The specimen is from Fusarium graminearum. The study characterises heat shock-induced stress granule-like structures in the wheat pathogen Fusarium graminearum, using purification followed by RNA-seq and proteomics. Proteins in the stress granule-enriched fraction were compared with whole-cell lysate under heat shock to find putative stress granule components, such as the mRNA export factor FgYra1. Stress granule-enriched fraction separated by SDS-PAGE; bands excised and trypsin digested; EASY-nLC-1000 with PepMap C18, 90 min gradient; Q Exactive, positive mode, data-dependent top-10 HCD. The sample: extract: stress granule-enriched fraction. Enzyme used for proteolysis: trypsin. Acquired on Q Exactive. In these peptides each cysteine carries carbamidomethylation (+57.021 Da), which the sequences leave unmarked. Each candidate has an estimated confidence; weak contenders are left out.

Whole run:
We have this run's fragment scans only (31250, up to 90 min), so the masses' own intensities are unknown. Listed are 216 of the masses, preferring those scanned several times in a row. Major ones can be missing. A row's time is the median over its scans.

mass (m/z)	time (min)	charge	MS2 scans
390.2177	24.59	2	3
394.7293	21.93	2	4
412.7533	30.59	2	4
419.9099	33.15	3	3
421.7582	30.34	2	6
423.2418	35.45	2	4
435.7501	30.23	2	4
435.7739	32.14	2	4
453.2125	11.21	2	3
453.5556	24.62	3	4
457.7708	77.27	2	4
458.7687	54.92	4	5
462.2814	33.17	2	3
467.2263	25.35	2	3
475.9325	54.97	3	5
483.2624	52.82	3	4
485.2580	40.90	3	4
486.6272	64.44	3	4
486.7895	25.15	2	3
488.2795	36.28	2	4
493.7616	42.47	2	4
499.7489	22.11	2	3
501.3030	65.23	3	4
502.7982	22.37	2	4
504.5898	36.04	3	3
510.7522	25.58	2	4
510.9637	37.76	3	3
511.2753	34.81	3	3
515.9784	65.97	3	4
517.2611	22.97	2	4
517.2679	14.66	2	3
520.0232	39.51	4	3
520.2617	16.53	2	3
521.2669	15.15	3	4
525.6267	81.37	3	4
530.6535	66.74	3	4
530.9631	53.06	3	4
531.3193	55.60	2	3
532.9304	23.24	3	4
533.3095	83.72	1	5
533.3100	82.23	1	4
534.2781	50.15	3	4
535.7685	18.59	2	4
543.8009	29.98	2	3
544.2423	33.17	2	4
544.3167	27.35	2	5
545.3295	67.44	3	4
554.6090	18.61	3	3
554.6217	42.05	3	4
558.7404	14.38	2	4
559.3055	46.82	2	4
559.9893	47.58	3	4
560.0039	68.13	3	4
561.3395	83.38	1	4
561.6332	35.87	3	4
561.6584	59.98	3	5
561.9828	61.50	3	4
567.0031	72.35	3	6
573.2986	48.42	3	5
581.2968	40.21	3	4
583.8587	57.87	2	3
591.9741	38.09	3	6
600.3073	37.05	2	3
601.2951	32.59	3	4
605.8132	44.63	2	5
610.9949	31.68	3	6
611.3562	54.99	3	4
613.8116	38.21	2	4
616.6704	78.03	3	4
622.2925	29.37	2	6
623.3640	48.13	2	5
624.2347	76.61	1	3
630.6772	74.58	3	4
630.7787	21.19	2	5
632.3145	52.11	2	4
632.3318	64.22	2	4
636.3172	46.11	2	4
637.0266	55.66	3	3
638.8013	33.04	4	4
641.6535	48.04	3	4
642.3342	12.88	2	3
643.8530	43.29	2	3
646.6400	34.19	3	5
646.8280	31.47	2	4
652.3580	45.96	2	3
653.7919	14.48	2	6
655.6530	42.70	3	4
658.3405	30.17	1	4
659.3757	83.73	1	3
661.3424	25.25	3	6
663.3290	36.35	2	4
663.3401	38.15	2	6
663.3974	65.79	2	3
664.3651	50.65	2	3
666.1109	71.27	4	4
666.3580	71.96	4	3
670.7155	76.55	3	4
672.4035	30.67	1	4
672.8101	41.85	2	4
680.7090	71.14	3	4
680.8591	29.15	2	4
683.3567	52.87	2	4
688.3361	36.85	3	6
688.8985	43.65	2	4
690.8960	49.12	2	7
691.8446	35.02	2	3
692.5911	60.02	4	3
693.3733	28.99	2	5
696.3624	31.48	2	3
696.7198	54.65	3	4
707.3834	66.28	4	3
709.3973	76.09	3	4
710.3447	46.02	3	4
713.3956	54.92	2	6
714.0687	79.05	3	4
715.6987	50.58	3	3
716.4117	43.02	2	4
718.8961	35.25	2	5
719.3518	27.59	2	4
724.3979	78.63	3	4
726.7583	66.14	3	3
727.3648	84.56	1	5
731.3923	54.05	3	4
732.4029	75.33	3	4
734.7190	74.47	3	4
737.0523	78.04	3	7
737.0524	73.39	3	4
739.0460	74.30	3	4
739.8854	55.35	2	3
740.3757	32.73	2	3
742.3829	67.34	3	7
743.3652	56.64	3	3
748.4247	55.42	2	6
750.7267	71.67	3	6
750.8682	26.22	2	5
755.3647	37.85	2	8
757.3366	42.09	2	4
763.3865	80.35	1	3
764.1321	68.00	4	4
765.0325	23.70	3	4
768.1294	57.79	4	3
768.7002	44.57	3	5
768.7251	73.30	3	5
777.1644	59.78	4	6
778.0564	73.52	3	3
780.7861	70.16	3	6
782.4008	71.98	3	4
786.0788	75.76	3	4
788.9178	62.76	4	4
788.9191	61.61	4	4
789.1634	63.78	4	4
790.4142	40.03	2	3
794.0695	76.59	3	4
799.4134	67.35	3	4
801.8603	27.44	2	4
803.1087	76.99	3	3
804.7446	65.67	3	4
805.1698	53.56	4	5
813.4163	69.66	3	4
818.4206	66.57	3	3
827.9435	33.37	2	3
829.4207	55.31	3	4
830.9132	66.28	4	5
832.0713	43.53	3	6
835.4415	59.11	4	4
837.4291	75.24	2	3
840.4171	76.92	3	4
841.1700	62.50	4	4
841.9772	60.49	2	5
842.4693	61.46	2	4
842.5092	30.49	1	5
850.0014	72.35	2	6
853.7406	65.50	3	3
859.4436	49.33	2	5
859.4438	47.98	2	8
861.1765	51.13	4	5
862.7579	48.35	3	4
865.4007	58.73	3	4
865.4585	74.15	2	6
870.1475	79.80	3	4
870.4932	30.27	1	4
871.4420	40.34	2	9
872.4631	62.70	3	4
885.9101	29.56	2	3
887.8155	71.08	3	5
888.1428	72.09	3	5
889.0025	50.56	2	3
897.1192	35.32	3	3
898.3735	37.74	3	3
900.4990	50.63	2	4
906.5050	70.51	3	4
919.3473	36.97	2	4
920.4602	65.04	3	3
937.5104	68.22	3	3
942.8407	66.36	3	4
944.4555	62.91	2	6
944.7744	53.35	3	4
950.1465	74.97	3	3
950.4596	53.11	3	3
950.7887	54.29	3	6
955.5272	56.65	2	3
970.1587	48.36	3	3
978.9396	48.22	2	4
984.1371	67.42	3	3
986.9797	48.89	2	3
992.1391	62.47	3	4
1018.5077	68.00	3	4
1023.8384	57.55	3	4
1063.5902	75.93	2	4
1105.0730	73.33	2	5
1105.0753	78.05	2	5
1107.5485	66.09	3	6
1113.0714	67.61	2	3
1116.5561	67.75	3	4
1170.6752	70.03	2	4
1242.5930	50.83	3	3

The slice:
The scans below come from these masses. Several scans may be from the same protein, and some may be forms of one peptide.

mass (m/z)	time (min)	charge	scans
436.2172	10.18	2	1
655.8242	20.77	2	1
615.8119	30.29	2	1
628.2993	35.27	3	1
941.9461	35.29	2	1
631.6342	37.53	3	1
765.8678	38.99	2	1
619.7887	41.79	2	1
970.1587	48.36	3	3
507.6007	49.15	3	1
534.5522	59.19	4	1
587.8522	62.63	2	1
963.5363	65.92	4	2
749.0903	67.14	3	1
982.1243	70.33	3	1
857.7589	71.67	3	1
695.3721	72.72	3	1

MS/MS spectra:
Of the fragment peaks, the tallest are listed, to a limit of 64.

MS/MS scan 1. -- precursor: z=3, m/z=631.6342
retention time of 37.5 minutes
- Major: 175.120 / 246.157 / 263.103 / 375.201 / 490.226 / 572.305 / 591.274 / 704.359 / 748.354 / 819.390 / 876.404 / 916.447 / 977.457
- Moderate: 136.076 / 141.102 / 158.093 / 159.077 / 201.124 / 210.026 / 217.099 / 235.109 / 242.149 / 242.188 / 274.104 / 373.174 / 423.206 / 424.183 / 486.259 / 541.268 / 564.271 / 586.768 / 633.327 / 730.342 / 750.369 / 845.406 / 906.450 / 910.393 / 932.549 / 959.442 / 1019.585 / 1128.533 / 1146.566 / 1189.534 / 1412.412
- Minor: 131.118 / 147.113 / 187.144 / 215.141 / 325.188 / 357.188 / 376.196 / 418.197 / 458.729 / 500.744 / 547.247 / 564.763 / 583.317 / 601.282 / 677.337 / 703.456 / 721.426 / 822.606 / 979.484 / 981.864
Fragment assignments:
- y1-17, 158.093
- internal TG, 159.077
- y1, 175.120
- internal LT-28, 187.144
- internal LT, 215.141
- a2, 235.109
- internal LK, 242.188
- y2, 246.157
- b2, 263.103
- internal TGD, 274.104
- y3-18, 357.188
- internal KED, 373.174
- y3, 375.201
- b7^2, 423.206
- b8^2, 458.729
- internal DLKE, 486.259
- y4, 490.226
- b9-17^2, 500.744
- y11-18^2, 564.271
- y11-17^2, 564.763
- b11-17^2, 586.768
- y5, 591.274
- b5, 633.327
- y6, 704.359
- b6-18, 730.342
- b6, 748.354
- y7, 819.390
- b7, 845.406
- y8, 876.404
- b8, 916.447
- y9-18, 959.442
- y9, 977.457
- y11-17, 1128.533
- b11, 1189.534
First choice: FDLKEDPATGDLTDEAR
Assignment confidence: very high, 99%

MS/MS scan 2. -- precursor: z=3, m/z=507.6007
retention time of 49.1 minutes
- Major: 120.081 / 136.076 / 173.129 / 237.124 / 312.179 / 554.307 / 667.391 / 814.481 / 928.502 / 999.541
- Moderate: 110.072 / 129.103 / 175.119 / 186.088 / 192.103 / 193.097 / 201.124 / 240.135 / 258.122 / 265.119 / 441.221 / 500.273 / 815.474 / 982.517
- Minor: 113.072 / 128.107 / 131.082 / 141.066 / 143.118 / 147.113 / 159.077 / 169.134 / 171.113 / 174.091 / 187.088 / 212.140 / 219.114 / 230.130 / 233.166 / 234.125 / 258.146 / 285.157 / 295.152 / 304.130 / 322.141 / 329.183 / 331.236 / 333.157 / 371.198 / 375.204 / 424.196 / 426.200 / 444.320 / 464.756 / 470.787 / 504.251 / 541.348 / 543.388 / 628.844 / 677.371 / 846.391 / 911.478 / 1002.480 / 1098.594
Fragment assignments:
- H immonium, 110.072
- F immonium, 120.081
- internal GT-28, 131.082
- Y immonium, 136.076
- internal GT-18, 141.066
- internal VA-28, 143.118
- internal GT, 159.077
- internal VA, 171.113
- y1, 175.119
- internal AN, 186.088
- a2, 237.124
- b2, 265.119
- internal VAN, 285.157
- y2-17, 295.152
- b3-18, 304.130
- y2, 312.179
- b3, 322.141
- internal GTVA, 329.183
- internal ANF, 333.157
- internal NFL, 375.204
- y3-17, 424.196
- y3, 441.221
- y7^2, 464.756
- y8^2, 500.273
- b5-18, 504.251
- y4, 554.307
- y11^2, 628.844
- y5, 667.391
- y7-17, 911.478
- y7, 928.502
- y8-17, 982.517
- y8, 999.541
First choice: TYGTVANFLLEHR
Assignment confidence: very high, 99%
Another precursor seems to contribute: SLGDVVIALK (2+, m/z 507.81): y1 147.113, b2 201.124, b3 258.146, y3 331.236, y4 444.320, y5 543.388

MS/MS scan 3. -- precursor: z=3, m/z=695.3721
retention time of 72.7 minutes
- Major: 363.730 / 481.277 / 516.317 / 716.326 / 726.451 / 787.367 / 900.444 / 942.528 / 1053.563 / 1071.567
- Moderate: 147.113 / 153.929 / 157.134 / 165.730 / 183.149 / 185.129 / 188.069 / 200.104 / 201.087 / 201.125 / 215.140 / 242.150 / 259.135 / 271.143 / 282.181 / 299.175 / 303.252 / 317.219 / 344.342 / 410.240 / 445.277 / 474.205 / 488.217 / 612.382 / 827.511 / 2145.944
Fragment assignments:
- y1, 147.113
- a2, 157.134
- b2, 185.129
- internal AQ, 200.104
- internal AE, 201.087
- b3, 242.150
- internal AQA, 271.143
- internal PIA, 282.181
- internal QAV, 299.175
- y3, 317.219
- y7^2, 363.730
- internal PIAQ, 410.240
- y4, 445.277
- internal PIAQA, 481.277
- b5, 488.217
- y5, 516.317
- y7, 726.451
- b8, 787.367
- b9, 900.444
- y9, 942.528
- y10-18, 1053.563
- y10, 1071.567
First choice: IAGMDVAELIEDTPIAQAVK
Assignment confidence: very high, 99%

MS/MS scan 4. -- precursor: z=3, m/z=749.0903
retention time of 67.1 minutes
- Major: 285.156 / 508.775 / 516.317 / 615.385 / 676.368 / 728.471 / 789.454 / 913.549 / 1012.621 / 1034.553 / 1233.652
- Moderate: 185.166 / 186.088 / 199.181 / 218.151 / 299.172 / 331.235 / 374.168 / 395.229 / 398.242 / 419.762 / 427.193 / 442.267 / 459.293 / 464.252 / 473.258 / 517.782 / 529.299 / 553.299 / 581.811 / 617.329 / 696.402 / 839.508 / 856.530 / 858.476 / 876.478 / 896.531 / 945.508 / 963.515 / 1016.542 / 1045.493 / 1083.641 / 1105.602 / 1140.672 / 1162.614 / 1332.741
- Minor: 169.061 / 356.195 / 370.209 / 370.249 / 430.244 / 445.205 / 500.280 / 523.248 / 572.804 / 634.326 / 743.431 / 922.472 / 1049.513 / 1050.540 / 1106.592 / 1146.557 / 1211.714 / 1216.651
Fragment assignments:
- internal GQ, 186.088
- y2, 218.151
- internal VGQ, 285.156
- internal GQI, 299.172
- y3, 331.235
- internal AVGQ, 356.195
- internal GQIA, 370.209
- b7^2, 395.229
- internal VGQI, 398.242
- y4-17, 442.267
- y4, 459.293
- b9-18^2, 473.258
- b10-18^2, 508.775
- y5, 516.317
- b10^2, 517.782
- b5, 529.299
- b11^2, 553.299
- b12-18^2, 572.804
- b12^2, 581.811
- y6, 615.385
- b13^2, 617.329
- b6, 676.368
- y7, 728.471
- b7, 789.454
- y8-17, 839.508
- y8, 856.530
- b8-18, 858.476
- b8, 876.478
- y9-17, 896.531
- y9, 913.549
- b9-18, 945.508
- b9, 963.515
- y10, 1012.621
- b10-18, 1016.542
- b10, 1034.553
- b11, 1105.602
- y12, 1140.672
- b12, 1162.614
- y13, 1211.714
- b13, 1233.652
First choice: KGETIFISSAAGAVGQIVGQIAK
Assignment confidence: very high, 99%

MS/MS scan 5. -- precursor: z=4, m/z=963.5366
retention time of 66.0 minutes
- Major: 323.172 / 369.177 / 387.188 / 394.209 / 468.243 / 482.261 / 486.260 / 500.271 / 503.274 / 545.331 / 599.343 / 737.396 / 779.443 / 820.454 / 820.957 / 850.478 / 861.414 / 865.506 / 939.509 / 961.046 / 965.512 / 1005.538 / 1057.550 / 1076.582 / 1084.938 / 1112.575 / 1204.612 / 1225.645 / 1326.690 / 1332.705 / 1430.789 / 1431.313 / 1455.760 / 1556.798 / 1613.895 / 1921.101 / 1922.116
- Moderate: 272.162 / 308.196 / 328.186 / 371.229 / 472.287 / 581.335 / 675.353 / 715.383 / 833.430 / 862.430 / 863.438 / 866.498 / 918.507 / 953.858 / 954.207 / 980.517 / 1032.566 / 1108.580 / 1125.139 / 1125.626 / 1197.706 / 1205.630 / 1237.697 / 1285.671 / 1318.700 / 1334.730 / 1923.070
Fragment assignments:
- internal SAL, 272.162
- internal LPP, 308.196
- internal PPQ, 323.172
- b3, 328.186
- internal VSAL, 371.229
- internal EVSA, 387.188
- internal PPQA, 394.209
- b5-18, 468.243
- b5, 486.260
- y9^2, 503.274
- y5, 545.331
- b6-18, 581.335
- b6, 599.343
- y7, 779.443
- y26^3, 953.858
- y18^2, 961.046
- y9, 1005.538
- y10, 1076.582
- y30^3, 1084.938
- y12, 1318.700
- b15, 1556.798
- y15, 1613.895
- y18, 1921.101
- y18 isotope, 1922.116
First choice: VEVSALPPQAPPSWPVFKPPLPVVELAPEPHPLTSK
Assignment confidence: high, 90%

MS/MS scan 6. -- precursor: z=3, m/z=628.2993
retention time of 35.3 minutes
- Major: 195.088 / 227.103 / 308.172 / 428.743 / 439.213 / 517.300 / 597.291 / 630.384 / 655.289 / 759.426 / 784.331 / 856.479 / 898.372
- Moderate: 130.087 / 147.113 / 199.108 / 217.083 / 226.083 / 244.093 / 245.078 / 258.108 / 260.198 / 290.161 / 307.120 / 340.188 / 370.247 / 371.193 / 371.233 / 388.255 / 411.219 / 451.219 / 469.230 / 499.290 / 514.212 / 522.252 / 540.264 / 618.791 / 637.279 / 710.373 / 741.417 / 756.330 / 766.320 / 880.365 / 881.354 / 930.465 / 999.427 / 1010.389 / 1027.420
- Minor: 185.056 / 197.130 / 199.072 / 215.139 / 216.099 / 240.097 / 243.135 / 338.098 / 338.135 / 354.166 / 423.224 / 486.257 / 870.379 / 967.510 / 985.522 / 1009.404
Fragment assignments:
- y1-17, 130.087
- y1, 147.113
- b2, 195.088
- internal TD-18, 199.072
- internal EP-28, 199.108
- internal EI-28, 215.139
- internal EN-28, 216.099
- internal TD, 217.083
- internal EN-18, 226.083
- internal EP, 227.103
- internal EQ-18, 240.097
- internal EI, 243.135
- internal EN, 244.093
- internal DE, 245.078
- internal EQ, 258.108
- y2, 260.198
- b3-18, 290.161
- b3, 308.172
- internal PEI, 340.188
- y3-18, 370.247
- internal IEQ, 371.193
- y3-17, 371.233
- y3, 388.255
- a4, 411.219
- y7^2, 428.743
- b4, 439.213
- internal EPEI, 469.230
- y4-18, 499.290
- b9^2, 514.212
- y4, 517.300
- b5-18, 522.252
- b5, 540.264
- internal PEIEQ, 597.291
- y5, 630.384
- b6-18, 637.279
- b6, 655.289
- internal PEIEQI, 710.373
- y6-18, 741.417
- y6, 759.426
- b7-18, 766.320
- b7, 784.331
- y7, 856.479
- a8, 870.379
- b8-18, 880.365
- b8-17, 881.354
- b8, 898.372
- y8-18, 967.510
- y8, 985.522
- a9, 999.427
- b9-18, 1009.404
- b9-17, 1010.389
- b9, 1027.420
First choice: HGIMTDENEPEIEQIK
Assignment confidence: very high, 99%

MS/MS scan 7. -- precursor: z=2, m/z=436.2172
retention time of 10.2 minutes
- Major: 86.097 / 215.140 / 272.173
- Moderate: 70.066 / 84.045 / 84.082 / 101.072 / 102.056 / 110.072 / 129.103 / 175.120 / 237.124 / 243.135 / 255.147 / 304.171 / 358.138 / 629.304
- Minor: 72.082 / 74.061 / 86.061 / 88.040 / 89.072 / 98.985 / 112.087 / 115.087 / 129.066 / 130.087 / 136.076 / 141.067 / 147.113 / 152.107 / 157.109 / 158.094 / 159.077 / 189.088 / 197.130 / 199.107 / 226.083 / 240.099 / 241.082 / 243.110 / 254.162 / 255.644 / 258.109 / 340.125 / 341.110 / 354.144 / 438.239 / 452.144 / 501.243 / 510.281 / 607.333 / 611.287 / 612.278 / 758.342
Fragment assignments:
- P immonium, 70.066
- E-18 immonium, 84.045
- L/I immonium, 86.097
- D immonium, 88.040
- Q immonium, 101.072
- E immonium, 102.056
- R-17 immonium, 112.087
- y1-18, 157.109
- y1-17, 158.094
- y1, 175.120
- a2, 215.140
- internal EQ-18, 240.099
- internal QN, 243.110
- b2, 243.135
- y2-18, 254.162
- y2-17, 255.147
- internal EQ, 258.109
- y2, 272.173
- internal QND, 358.138
- y4, 501.243
- y5-18, 611.287
- y5-17, 612.278
- y5, 629.304
- y6, 758.342
First choice: LEQNDPR
Assignment confidence: very high, 99%

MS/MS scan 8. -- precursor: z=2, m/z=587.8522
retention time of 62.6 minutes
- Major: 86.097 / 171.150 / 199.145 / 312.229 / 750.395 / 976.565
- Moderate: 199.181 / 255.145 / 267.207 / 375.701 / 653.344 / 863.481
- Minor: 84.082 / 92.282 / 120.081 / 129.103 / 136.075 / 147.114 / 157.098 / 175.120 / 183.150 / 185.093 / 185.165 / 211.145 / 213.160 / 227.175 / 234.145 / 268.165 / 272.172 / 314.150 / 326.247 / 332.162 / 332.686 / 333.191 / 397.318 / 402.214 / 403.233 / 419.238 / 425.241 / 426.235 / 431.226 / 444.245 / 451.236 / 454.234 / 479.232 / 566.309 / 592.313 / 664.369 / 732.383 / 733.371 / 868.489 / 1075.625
Fragment assignments:
- L/I immonium, 86.097
- F immonium, 120.081
- internal PS-28, 157.098
- a2, 171.150
- y1, 175.120
- internal IP-28, 183.150
- internal PS, 185.093
- internal VL-28, 185.165
- b2, 199.145
- internal LI-28, 199.181
- internal IP, 211.145
- internal VL, 213.160
- internal LI, 227.175
- y2-17, 255.145
- y2, 272.172
- b3, 312.229
- internal PSF-18, 314.150
- internal VLI, 326.247
- internal PSF, 332.162
- y6^2, 375.701
- y3-17, 402.214
- y3, 419.238
- internal PSFF, 479.232
- y4, 566.309
- y5, 653.344
- y6-18, 732.383
- y6-17, 733.371
- y6, 750.395
- y7, 863.481
- y8, 976.565
- y9, 1075.625
First choice: VVLIPSFFPR
Assignment confidence: very high, 99%

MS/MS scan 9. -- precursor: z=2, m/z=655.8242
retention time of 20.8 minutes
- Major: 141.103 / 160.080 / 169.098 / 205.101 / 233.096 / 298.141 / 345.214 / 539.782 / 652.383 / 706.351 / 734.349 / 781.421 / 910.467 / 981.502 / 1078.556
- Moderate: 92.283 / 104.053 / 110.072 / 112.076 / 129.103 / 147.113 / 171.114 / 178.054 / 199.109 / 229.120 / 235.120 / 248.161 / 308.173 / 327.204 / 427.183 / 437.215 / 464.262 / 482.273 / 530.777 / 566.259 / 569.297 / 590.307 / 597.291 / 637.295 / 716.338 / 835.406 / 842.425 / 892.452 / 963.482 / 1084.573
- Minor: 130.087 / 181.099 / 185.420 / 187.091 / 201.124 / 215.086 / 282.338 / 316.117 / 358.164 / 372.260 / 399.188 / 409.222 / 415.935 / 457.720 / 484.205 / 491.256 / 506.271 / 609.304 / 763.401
Fragment assignments: no assignments
First choice: not identified

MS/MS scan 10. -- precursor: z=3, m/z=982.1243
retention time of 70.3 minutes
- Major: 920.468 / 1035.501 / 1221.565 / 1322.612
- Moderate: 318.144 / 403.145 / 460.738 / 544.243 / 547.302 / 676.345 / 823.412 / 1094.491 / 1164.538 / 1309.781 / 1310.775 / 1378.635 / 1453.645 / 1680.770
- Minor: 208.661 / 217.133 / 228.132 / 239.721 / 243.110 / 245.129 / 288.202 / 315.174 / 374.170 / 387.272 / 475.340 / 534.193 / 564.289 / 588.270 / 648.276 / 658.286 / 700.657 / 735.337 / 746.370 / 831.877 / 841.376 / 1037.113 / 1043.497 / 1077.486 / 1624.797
Fragment assignments:
- internal FP-28, 217.133
- internal FP, 245.129
- y2, 288.202
- b3-18, 318.144
- internal PFE, 374.170
- y3, 387.272
- internal TGED, 403.145
- y7^2, 460.738
- internal PSMLD, 544.243
- y4, 547.302
- internal PSMLDN, 658.286
- y5, 676.345
- y6, 823.412
- y15-18^2, 831.877
- y7, 920.468
- y8, 1035.501
- b10, 1094.491
- y9, 1164.538
- y10, 1221.565
- y11, 1322.612
- b14, 1378.635
- y12, 1453.645
- y15, 1680.770
First choice: STFPSMLDNTVAGGLMTGEDPFECVIR
Assignment confidence: very high, 99%

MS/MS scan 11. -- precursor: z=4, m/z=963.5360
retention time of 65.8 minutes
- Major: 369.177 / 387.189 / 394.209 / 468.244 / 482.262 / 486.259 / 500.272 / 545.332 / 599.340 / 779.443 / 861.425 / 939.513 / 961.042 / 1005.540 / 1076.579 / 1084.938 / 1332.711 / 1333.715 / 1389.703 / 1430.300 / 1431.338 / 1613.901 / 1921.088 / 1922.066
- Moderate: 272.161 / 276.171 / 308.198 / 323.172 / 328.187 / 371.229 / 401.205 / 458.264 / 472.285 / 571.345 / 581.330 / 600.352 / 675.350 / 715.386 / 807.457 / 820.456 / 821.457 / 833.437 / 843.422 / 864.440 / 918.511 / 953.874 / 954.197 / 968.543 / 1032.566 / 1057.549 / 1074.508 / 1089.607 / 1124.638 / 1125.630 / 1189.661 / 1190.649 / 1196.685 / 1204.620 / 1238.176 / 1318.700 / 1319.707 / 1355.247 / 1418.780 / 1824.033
Same precursor as scan 5 and at about the same time. The peaks in common include that scan's y9, y10, y12, y15, y18, y18^2, y26^3 and y30^3.
Fragment assignments:
- internal SAL, 272.161
- internal FK, 276.171
- internal LPP, 308.198
- internal PPQ, 323.172
- b3, 328.187
- internal VSAL, 371.229
- internal EVSA, 387.189
- internal PPQA, 394.209
- a5, 458.264
- b5-18, 468.244
- b5, 486.259
- y5, 545.332
- a6, 571.345
- b6-18, 581.330
- b6, 599.340
- y7, 779.443
- y15^2, 807.457
- y26^3, 953.874
- y18^2, 961.042
- y9, 1005.540
- y10, 1076.579
- y30^3, 1084.938
- b11, 1089.607
- y11, 1189.661
- y22^2, 1196.685
- y12, 1318.700
- y12 isotope, 1319.707
- y26^2, 1430.300
- y15, 1613.901
- y17, 1824.033
- y18, 1921.088
First choice: VEVSALPPQAPPSWPVFKPPLPVVELAPEPHPLTSK
Assignment confidence: high, 90%

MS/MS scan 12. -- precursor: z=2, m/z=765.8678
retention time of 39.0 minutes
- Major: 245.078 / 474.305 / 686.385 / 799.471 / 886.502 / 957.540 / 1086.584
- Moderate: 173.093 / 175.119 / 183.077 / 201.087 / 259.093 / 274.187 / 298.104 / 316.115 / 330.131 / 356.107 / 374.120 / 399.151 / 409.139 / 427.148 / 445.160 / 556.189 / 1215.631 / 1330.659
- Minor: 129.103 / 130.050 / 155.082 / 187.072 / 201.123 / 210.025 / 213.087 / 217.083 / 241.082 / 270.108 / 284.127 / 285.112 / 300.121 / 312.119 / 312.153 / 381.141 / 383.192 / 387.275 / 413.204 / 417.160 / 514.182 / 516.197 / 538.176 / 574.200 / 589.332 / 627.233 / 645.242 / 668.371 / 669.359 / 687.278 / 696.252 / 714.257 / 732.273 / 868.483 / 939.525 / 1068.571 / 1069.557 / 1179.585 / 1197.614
Fragment assignments:
- a2, 173.093
- y1, 175.119
- b2-18, 183.077
- internal AD, 187.072
- b2, 201.087
- internal SL, 201.123
- internal PD, 213.087
- internal DE-28, 217.083
- internal EE-18, 241.082
- internal DE, 245.078
- internal EE, 259.093
- y2, 274.187
- b3-18, 298.104
- internal PDS, 300.121
- internal EEA-18, 312.119
- b3, 316.115
- internal EEA, 330.131
- internal DEE-18, 356.107
- internal DEE, 374.120
- y3, 387.275
- internal SLPD, 413.204
- b4-18, 427.148
- b4, 445.160
- y4, 474.305
- b5-18, 556.189
- b5, 574.200
- y5, 589.332
- b6-18, 627.233
- b6, 645.242
- y6-18, 668.371
- y6-17, 669.359
- y6, 686.385
- b7-18, 714.257
- b7, 732.273
- y7, 799.471
- y8-18, 868.483
- y8, 886.502
- y9-18, 939.525
- y9, 957.540
- y10-18, 1068.571
- y10-17, 1069.557
- y10, 1086.584
- y11-18, 1197.614
- y11, 1215.631
- y12, 1330.659
First choice: EADEEASLPDSIVR
Assignment confidence: very high, 99%

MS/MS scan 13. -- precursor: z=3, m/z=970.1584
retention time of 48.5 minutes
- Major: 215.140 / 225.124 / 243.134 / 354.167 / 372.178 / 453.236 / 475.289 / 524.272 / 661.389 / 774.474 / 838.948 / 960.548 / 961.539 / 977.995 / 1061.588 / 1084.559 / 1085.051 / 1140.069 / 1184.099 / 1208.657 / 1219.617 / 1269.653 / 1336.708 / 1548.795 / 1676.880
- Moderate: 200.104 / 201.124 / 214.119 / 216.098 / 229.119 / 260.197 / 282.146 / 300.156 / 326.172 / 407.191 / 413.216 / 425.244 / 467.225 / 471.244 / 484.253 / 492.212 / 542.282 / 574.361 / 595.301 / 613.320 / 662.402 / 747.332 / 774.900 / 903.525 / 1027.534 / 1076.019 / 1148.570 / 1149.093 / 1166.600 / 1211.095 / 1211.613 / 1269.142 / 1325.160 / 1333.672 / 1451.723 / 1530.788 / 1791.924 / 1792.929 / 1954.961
Fragment assignments: no assignments
First choice: unknown

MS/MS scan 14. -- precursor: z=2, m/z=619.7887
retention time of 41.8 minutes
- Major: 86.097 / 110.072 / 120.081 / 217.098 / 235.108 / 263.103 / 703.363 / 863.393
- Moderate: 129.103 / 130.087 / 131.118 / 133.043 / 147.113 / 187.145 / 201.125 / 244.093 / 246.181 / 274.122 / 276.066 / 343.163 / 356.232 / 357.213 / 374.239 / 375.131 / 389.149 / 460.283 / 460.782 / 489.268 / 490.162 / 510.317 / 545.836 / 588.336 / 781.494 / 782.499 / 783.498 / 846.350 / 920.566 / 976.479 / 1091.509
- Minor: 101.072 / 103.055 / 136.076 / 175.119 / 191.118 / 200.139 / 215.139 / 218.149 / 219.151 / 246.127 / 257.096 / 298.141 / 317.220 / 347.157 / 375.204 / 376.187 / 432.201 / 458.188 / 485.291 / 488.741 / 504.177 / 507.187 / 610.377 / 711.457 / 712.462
Fragment assignments:
- L/I immonium, 86.097
- Q immonium, 101.072
- F immonium, 120.081
- y1-18, 129.103
- y1-17, 130.087
- C(cam) immonium, 133.043
- y1, 147.113
- a2, 235.108
- internal DQ, 244.093
- internal LC-28, 246.127
- y2, 246.181
- b2, 263.103
- internal LC, 274.122
- internal CD, 276.066
- internal VDQ, 343.163
- y3-18, 356.232
- y3-17, 357.213
- y3, 374.239
- internal CDV, 375.131
- b3, 376.187
- internal DLC, 389.149
- y7^2, 432.201
- internal DVDQ, 458.188
- y8^2, 488.741
- y4, 489.268
- internal CDVD, 490.162
- internal DLCD, 504.177
- y5, 588.336
- y6, 703.363
- y7, 863.393
- y8, 976.479
- y9, 1091.509
First choice: FDLCDVDQVK
Assignment confidence: very high, 99%

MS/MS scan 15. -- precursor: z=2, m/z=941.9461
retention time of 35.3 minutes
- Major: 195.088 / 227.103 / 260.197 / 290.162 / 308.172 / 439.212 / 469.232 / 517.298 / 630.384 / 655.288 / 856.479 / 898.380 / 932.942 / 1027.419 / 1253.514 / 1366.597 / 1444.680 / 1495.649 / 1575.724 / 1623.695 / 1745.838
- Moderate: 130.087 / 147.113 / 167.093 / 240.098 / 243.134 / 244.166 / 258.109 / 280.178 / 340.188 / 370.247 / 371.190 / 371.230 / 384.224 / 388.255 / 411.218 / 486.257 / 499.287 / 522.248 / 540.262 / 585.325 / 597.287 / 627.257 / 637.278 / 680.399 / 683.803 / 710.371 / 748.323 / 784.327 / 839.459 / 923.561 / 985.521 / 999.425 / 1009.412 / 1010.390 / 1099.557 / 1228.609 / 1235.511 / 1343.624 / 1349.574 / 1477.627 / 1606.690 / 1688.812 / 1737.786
The same neutral mass as scan 6, at another charge and at about the same time. The peaks in common include that scan's b9, y1, y2, y3, y4, y5, y7 and y8.
Fragment assignments:
- y1-17, 130.087
- y1, 147.113
- a2, 167.093
- b2, 195.088
- internal EP, 227.103
- internal EQ-18, 240.098
- internal EI, 243.134
- internal EQ, 258.109
- y2, 260.197
- a3, 280.178
- b3-18, 290.162
- b3, 308.172
- internal PEI, 340.188
- y3-18, 370.247
- y3-17, 371.230
- y3, 388.255
- a4, 411.218
- b4, 439.212
- internal EPEI, 469.232
- y4-18, 499.287
- y4, 517.298
- b5-18, 522.248
- b5, 540.262
- internal PEIEQ, 597.287
- b11^2, 627.257
- y5, 630.384
- b6-18, 637.278
- b6, 655.288
- b12^2, 683.803
- internal PEIEQI, 710.371
- b13^2, 748.323
- b7, 784.327
- y7-17, 839.459
- y7, 856.479
- b8, 898.380
- precursor-18^2, 932.942
- y8, 985.521
- a9, 999.425
- b9-18, 1009.412
- b9-17, 1010.390
- b9, 1027.419
- y9, 1099.557
- y10, 1228.609
- b11-18, 1235.511
- b11, 1253.514
- y11, 1343.624
- b12-17, 1349.574
- b12, 1366.597
- y12, 1444.680
- b13-18, 1477.627
- b13, 1495.649
- y13, 1575.724
- b14, 1623.695
- y14, 1688.812
- y15, 1745.838
First choice: HGIMTDENEPEIEQIK
Assignment confidence: very high, 99%

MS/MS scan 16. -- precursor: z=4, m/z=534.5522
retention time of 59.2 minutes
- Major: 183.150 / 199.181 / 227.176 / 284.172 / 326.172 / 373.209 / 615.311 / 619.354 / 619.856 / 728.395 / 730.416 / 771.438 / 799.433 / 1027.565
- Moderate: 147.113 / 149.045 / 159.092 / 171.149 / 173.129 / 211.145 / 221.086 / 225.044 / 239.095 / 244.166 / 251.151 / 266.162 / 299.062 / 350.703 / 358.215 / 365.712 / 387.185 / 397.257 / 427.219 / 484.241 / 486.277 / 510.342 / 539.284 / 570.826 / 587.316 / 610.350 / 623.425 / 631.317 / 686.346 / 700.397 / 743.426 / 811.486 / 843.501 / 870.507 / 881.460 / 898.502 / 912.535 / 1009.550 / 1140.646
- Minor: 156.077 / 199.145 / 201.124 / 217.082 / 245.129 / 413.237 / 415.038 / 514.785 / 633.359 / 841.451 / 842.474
Fragment assignments:
- y1, 147.113
- a2, 173.129
- internal PL-28, 183.150
- b2, 201.124
- internal PL, 211.145
- internal DT, 217.082
- internal LH, 251.151
- y2-18, 266.162
- y2, 284.172
- internal PLD, 326.172
- internal MLL, 358.215
- y3, 397.257
- y11^3, 413.237
- internal PLDT, 427.219
- internal PLDTG, 484.241
- y4, 510.342
- y10^2, 570.826
- a5, 587.316
- y11-18^2, 610.350
- b5, 615.311
- y11^2, 619.354
- y11^2 isotope, 619.856
- y5, 623.425
- a6, 700.397
- b6, 728.395
- a7, 771.438
- b7, 799.433
- y7, 811.486
- a8, 870.507
- b8, 898.502
- y8, 912.535
- y9-18, 1009.550
- y9, 1027.565
- y10, 1140.646
First choice: SLREEIAVPLDTGMLLLHK
Assignment confidence: very high, 99%
Another precursor seems to contribute: ILLPFIPEK (2+, m/z 535.34): b2 227.176, y3 373.209, y5 633.359, y6 730.416, y7 843.501

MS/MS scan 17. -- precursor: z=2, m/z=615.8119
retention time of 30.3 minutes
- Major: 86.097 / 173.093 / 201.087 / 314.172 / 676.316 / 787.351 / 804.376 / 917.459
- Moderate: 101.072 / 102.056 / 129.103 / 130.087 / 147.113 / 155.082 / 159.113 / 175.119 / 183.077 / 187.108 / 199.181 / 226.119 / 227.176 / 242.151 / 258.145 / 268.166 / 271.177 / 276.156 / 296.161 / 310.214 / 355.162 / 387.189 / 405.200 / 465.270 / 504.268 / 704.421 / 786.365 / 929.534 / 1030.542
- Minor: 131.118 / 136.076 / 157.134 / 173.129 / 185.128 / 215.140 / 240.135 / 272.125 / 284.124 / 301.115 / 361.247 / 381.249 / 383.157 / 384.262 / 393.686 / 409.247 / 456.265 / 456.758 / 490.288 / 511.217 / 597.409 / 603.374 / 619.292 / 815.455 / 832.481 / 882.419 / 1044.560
Fragment assignments:
- L/I immonium, 86.097
- Q immonium, 101.072
- a1, 102.056
- y1-18, 129.103
- y1-17, 130.087
- y1, 147.113
- internal AL-28, 157.134
- a2, 173.093
- b2-18, 183.077
- internal AL, 185.128
- internal LL-28, 199.181
- b2, 201.087
- internal LL, 227.176
- internal LQ, 242.151
- y2-18, 258.145
- internal GDV, 272.125
- y2, 276.156
- b3-18, 296.161
- internal QGD, 301.115
- b3, 314.172
- y3-18, 387.189
- y7-18^2, 393.686
- y3, 405.200
- b4-18, 409.247
- y4, 504.268
- y5, 619.292
- y6, 676.316
- y7-18, 786.365
- y7-17, 787.351
- y7, 804.376
- y8, 917.459
- y9, 1030.542
First choice: EALLQGDVEEK
Assignment confidence: very high, 99%

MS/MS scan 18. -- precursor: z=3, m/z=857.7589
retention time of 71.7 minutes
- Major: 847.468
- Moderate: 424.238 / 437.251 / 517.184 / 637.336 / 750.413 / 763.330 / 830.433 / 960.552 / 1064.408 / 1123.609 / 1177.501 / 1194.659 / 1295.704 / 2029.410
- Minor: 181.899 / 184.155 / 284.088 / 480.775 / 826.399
Fragment assignments:
- y7^2, 424.238
- y3, 437.251
- y8^2, 480.775
- b5, 517.184
- y5, 637.336
- y6, 750.413
- b7, 763.330
- y7-17, 830.433
- y7, 847.468
- y8, 960.552
- b10, 1064.408
- y9, 1123.609
- b11, 1177.501
- y10, 1194.659
- y11, 1295.704
First choice: TDNADFVEGDLVTAYLPIAEYVR
Assignment confidence: very high, 99%

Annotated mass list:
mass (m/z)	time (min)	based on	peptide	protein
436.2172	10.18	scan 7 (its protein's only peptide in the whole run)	LEQNDPR	Uncharacterized protein (A0A8H3K010) (rests on one peptide)
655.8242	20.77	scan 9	no label	-
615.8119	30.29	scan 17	EALLQGDVEEK	Prolyl 4-hydroxylase alpha subunit Fe(2+) 2OG dioxygenase domain-containing protein (A0A2H3GF40)
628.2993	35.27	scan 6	HGIMTDENEPEIEQIK	Nudix hydrolase domain-containing protein (A0A4E9EAW1)
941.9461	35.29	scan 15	HGIMTDENEPEIEQIK	Nudix hydrolase domain-containing protein (A0A4E9EAW1)
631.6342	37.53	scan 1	FDLKEDPATGDLTDEAR	N-acetylglucosamine-induced protein 1 (A0A2H3G2A6)
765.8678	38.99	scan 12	EADEEASLPDSIVR	Nudix hydrolase domain-containing protein (A0A4E9EAW1)
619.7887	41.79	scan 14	FDLCDVDQVK	Nudix hydrolase domain-containing protein (A0A4E9EAW1)
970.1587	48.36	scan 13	no label	-
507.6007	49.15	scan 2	TYGTVANFLLEHR	N-acetylglucosamine-induced protein 1 (A0A2H3G2A6)
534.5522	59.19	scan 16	SLREEIAVPLDTGMLLLHK	Prolyl 4-hydroxylase alpha subunit Fe(2+) 2OG dioxygenase domain-containing protein (A0A2H3GF40)
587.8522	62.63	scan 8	VVLIPSFFPR	Prolyl 4-hydroxylase alpha subunit Fe(2+) 2OG dioxygenase domain-containing protein (A0A2H3GF40)
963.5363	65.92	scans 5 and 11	VEVSALPPQAPPSWPVFKPPLPVVELAPEPHPLTSK	Prolyl 4-hydroxylase alpha subunit Fe(2+) 2OG dioxygenase domain-containing protein (A0A2H3GF40)
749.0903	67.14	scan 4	KGETIFISSAAGAVGQIVGQIAK	Dehydrogenase FUB6 (A0A2H3GHG7)
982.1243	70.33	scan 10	STFPSMLDNTVAGGLMTGEDPFECVIR	Nudix hydrolase domain-containing protein (A0A4E9EAW1)
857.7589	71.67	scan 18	TDNADFVEGDLVTAYLPIAEYVR	Dehydrogenase FUB6 (A0A2H3GHG7)
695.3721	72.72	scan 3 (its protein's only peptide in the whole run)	IAGMDVAELIEDTPIAQAVK	Fatty acid desaturase domain-containing protein (A0A2H3GIB1) (rests on one peptide)

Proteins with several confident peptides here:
- Scans 1 and 2: 2 peptides of N-acetylglucosamine-induced protein 1 (FUG_LOCUS145527, A0A2H3G2A6, Gibberella zeae). These scans cover residues 85-97 and 141-157 of its 224 residues.
- Scans 4 and 18: 2 peptides of Dehydrogenase FUB6 (FUG_LOCUS431488, A0A2H3GHG7, Gibberella zeae). These scans cover residues 86-108 and 156-178 of its 348 residues.
- Scans 5, 8, 11, 16 and 17: 4 peptides of Prolyl 4-hydroxylase alpha subunit Fe(2+) 2OG dioxygenase domain-containing protein (FUG_LOCUS55320, A0A2H3GF40, Gibberella zeae). These scans cover residues 14-59, 112-122 and 196-214 of its 270 residues.
- Scans 6, 10, 12, 14 and 15: 4 peptides of Nudix hydrolase domain-containing protein (FUG_LOCUS72753, A0A4E9EAW1, Gibberella zeae). These scans cover residues 237-277, 331-340 and 363-378 of its 398 residues.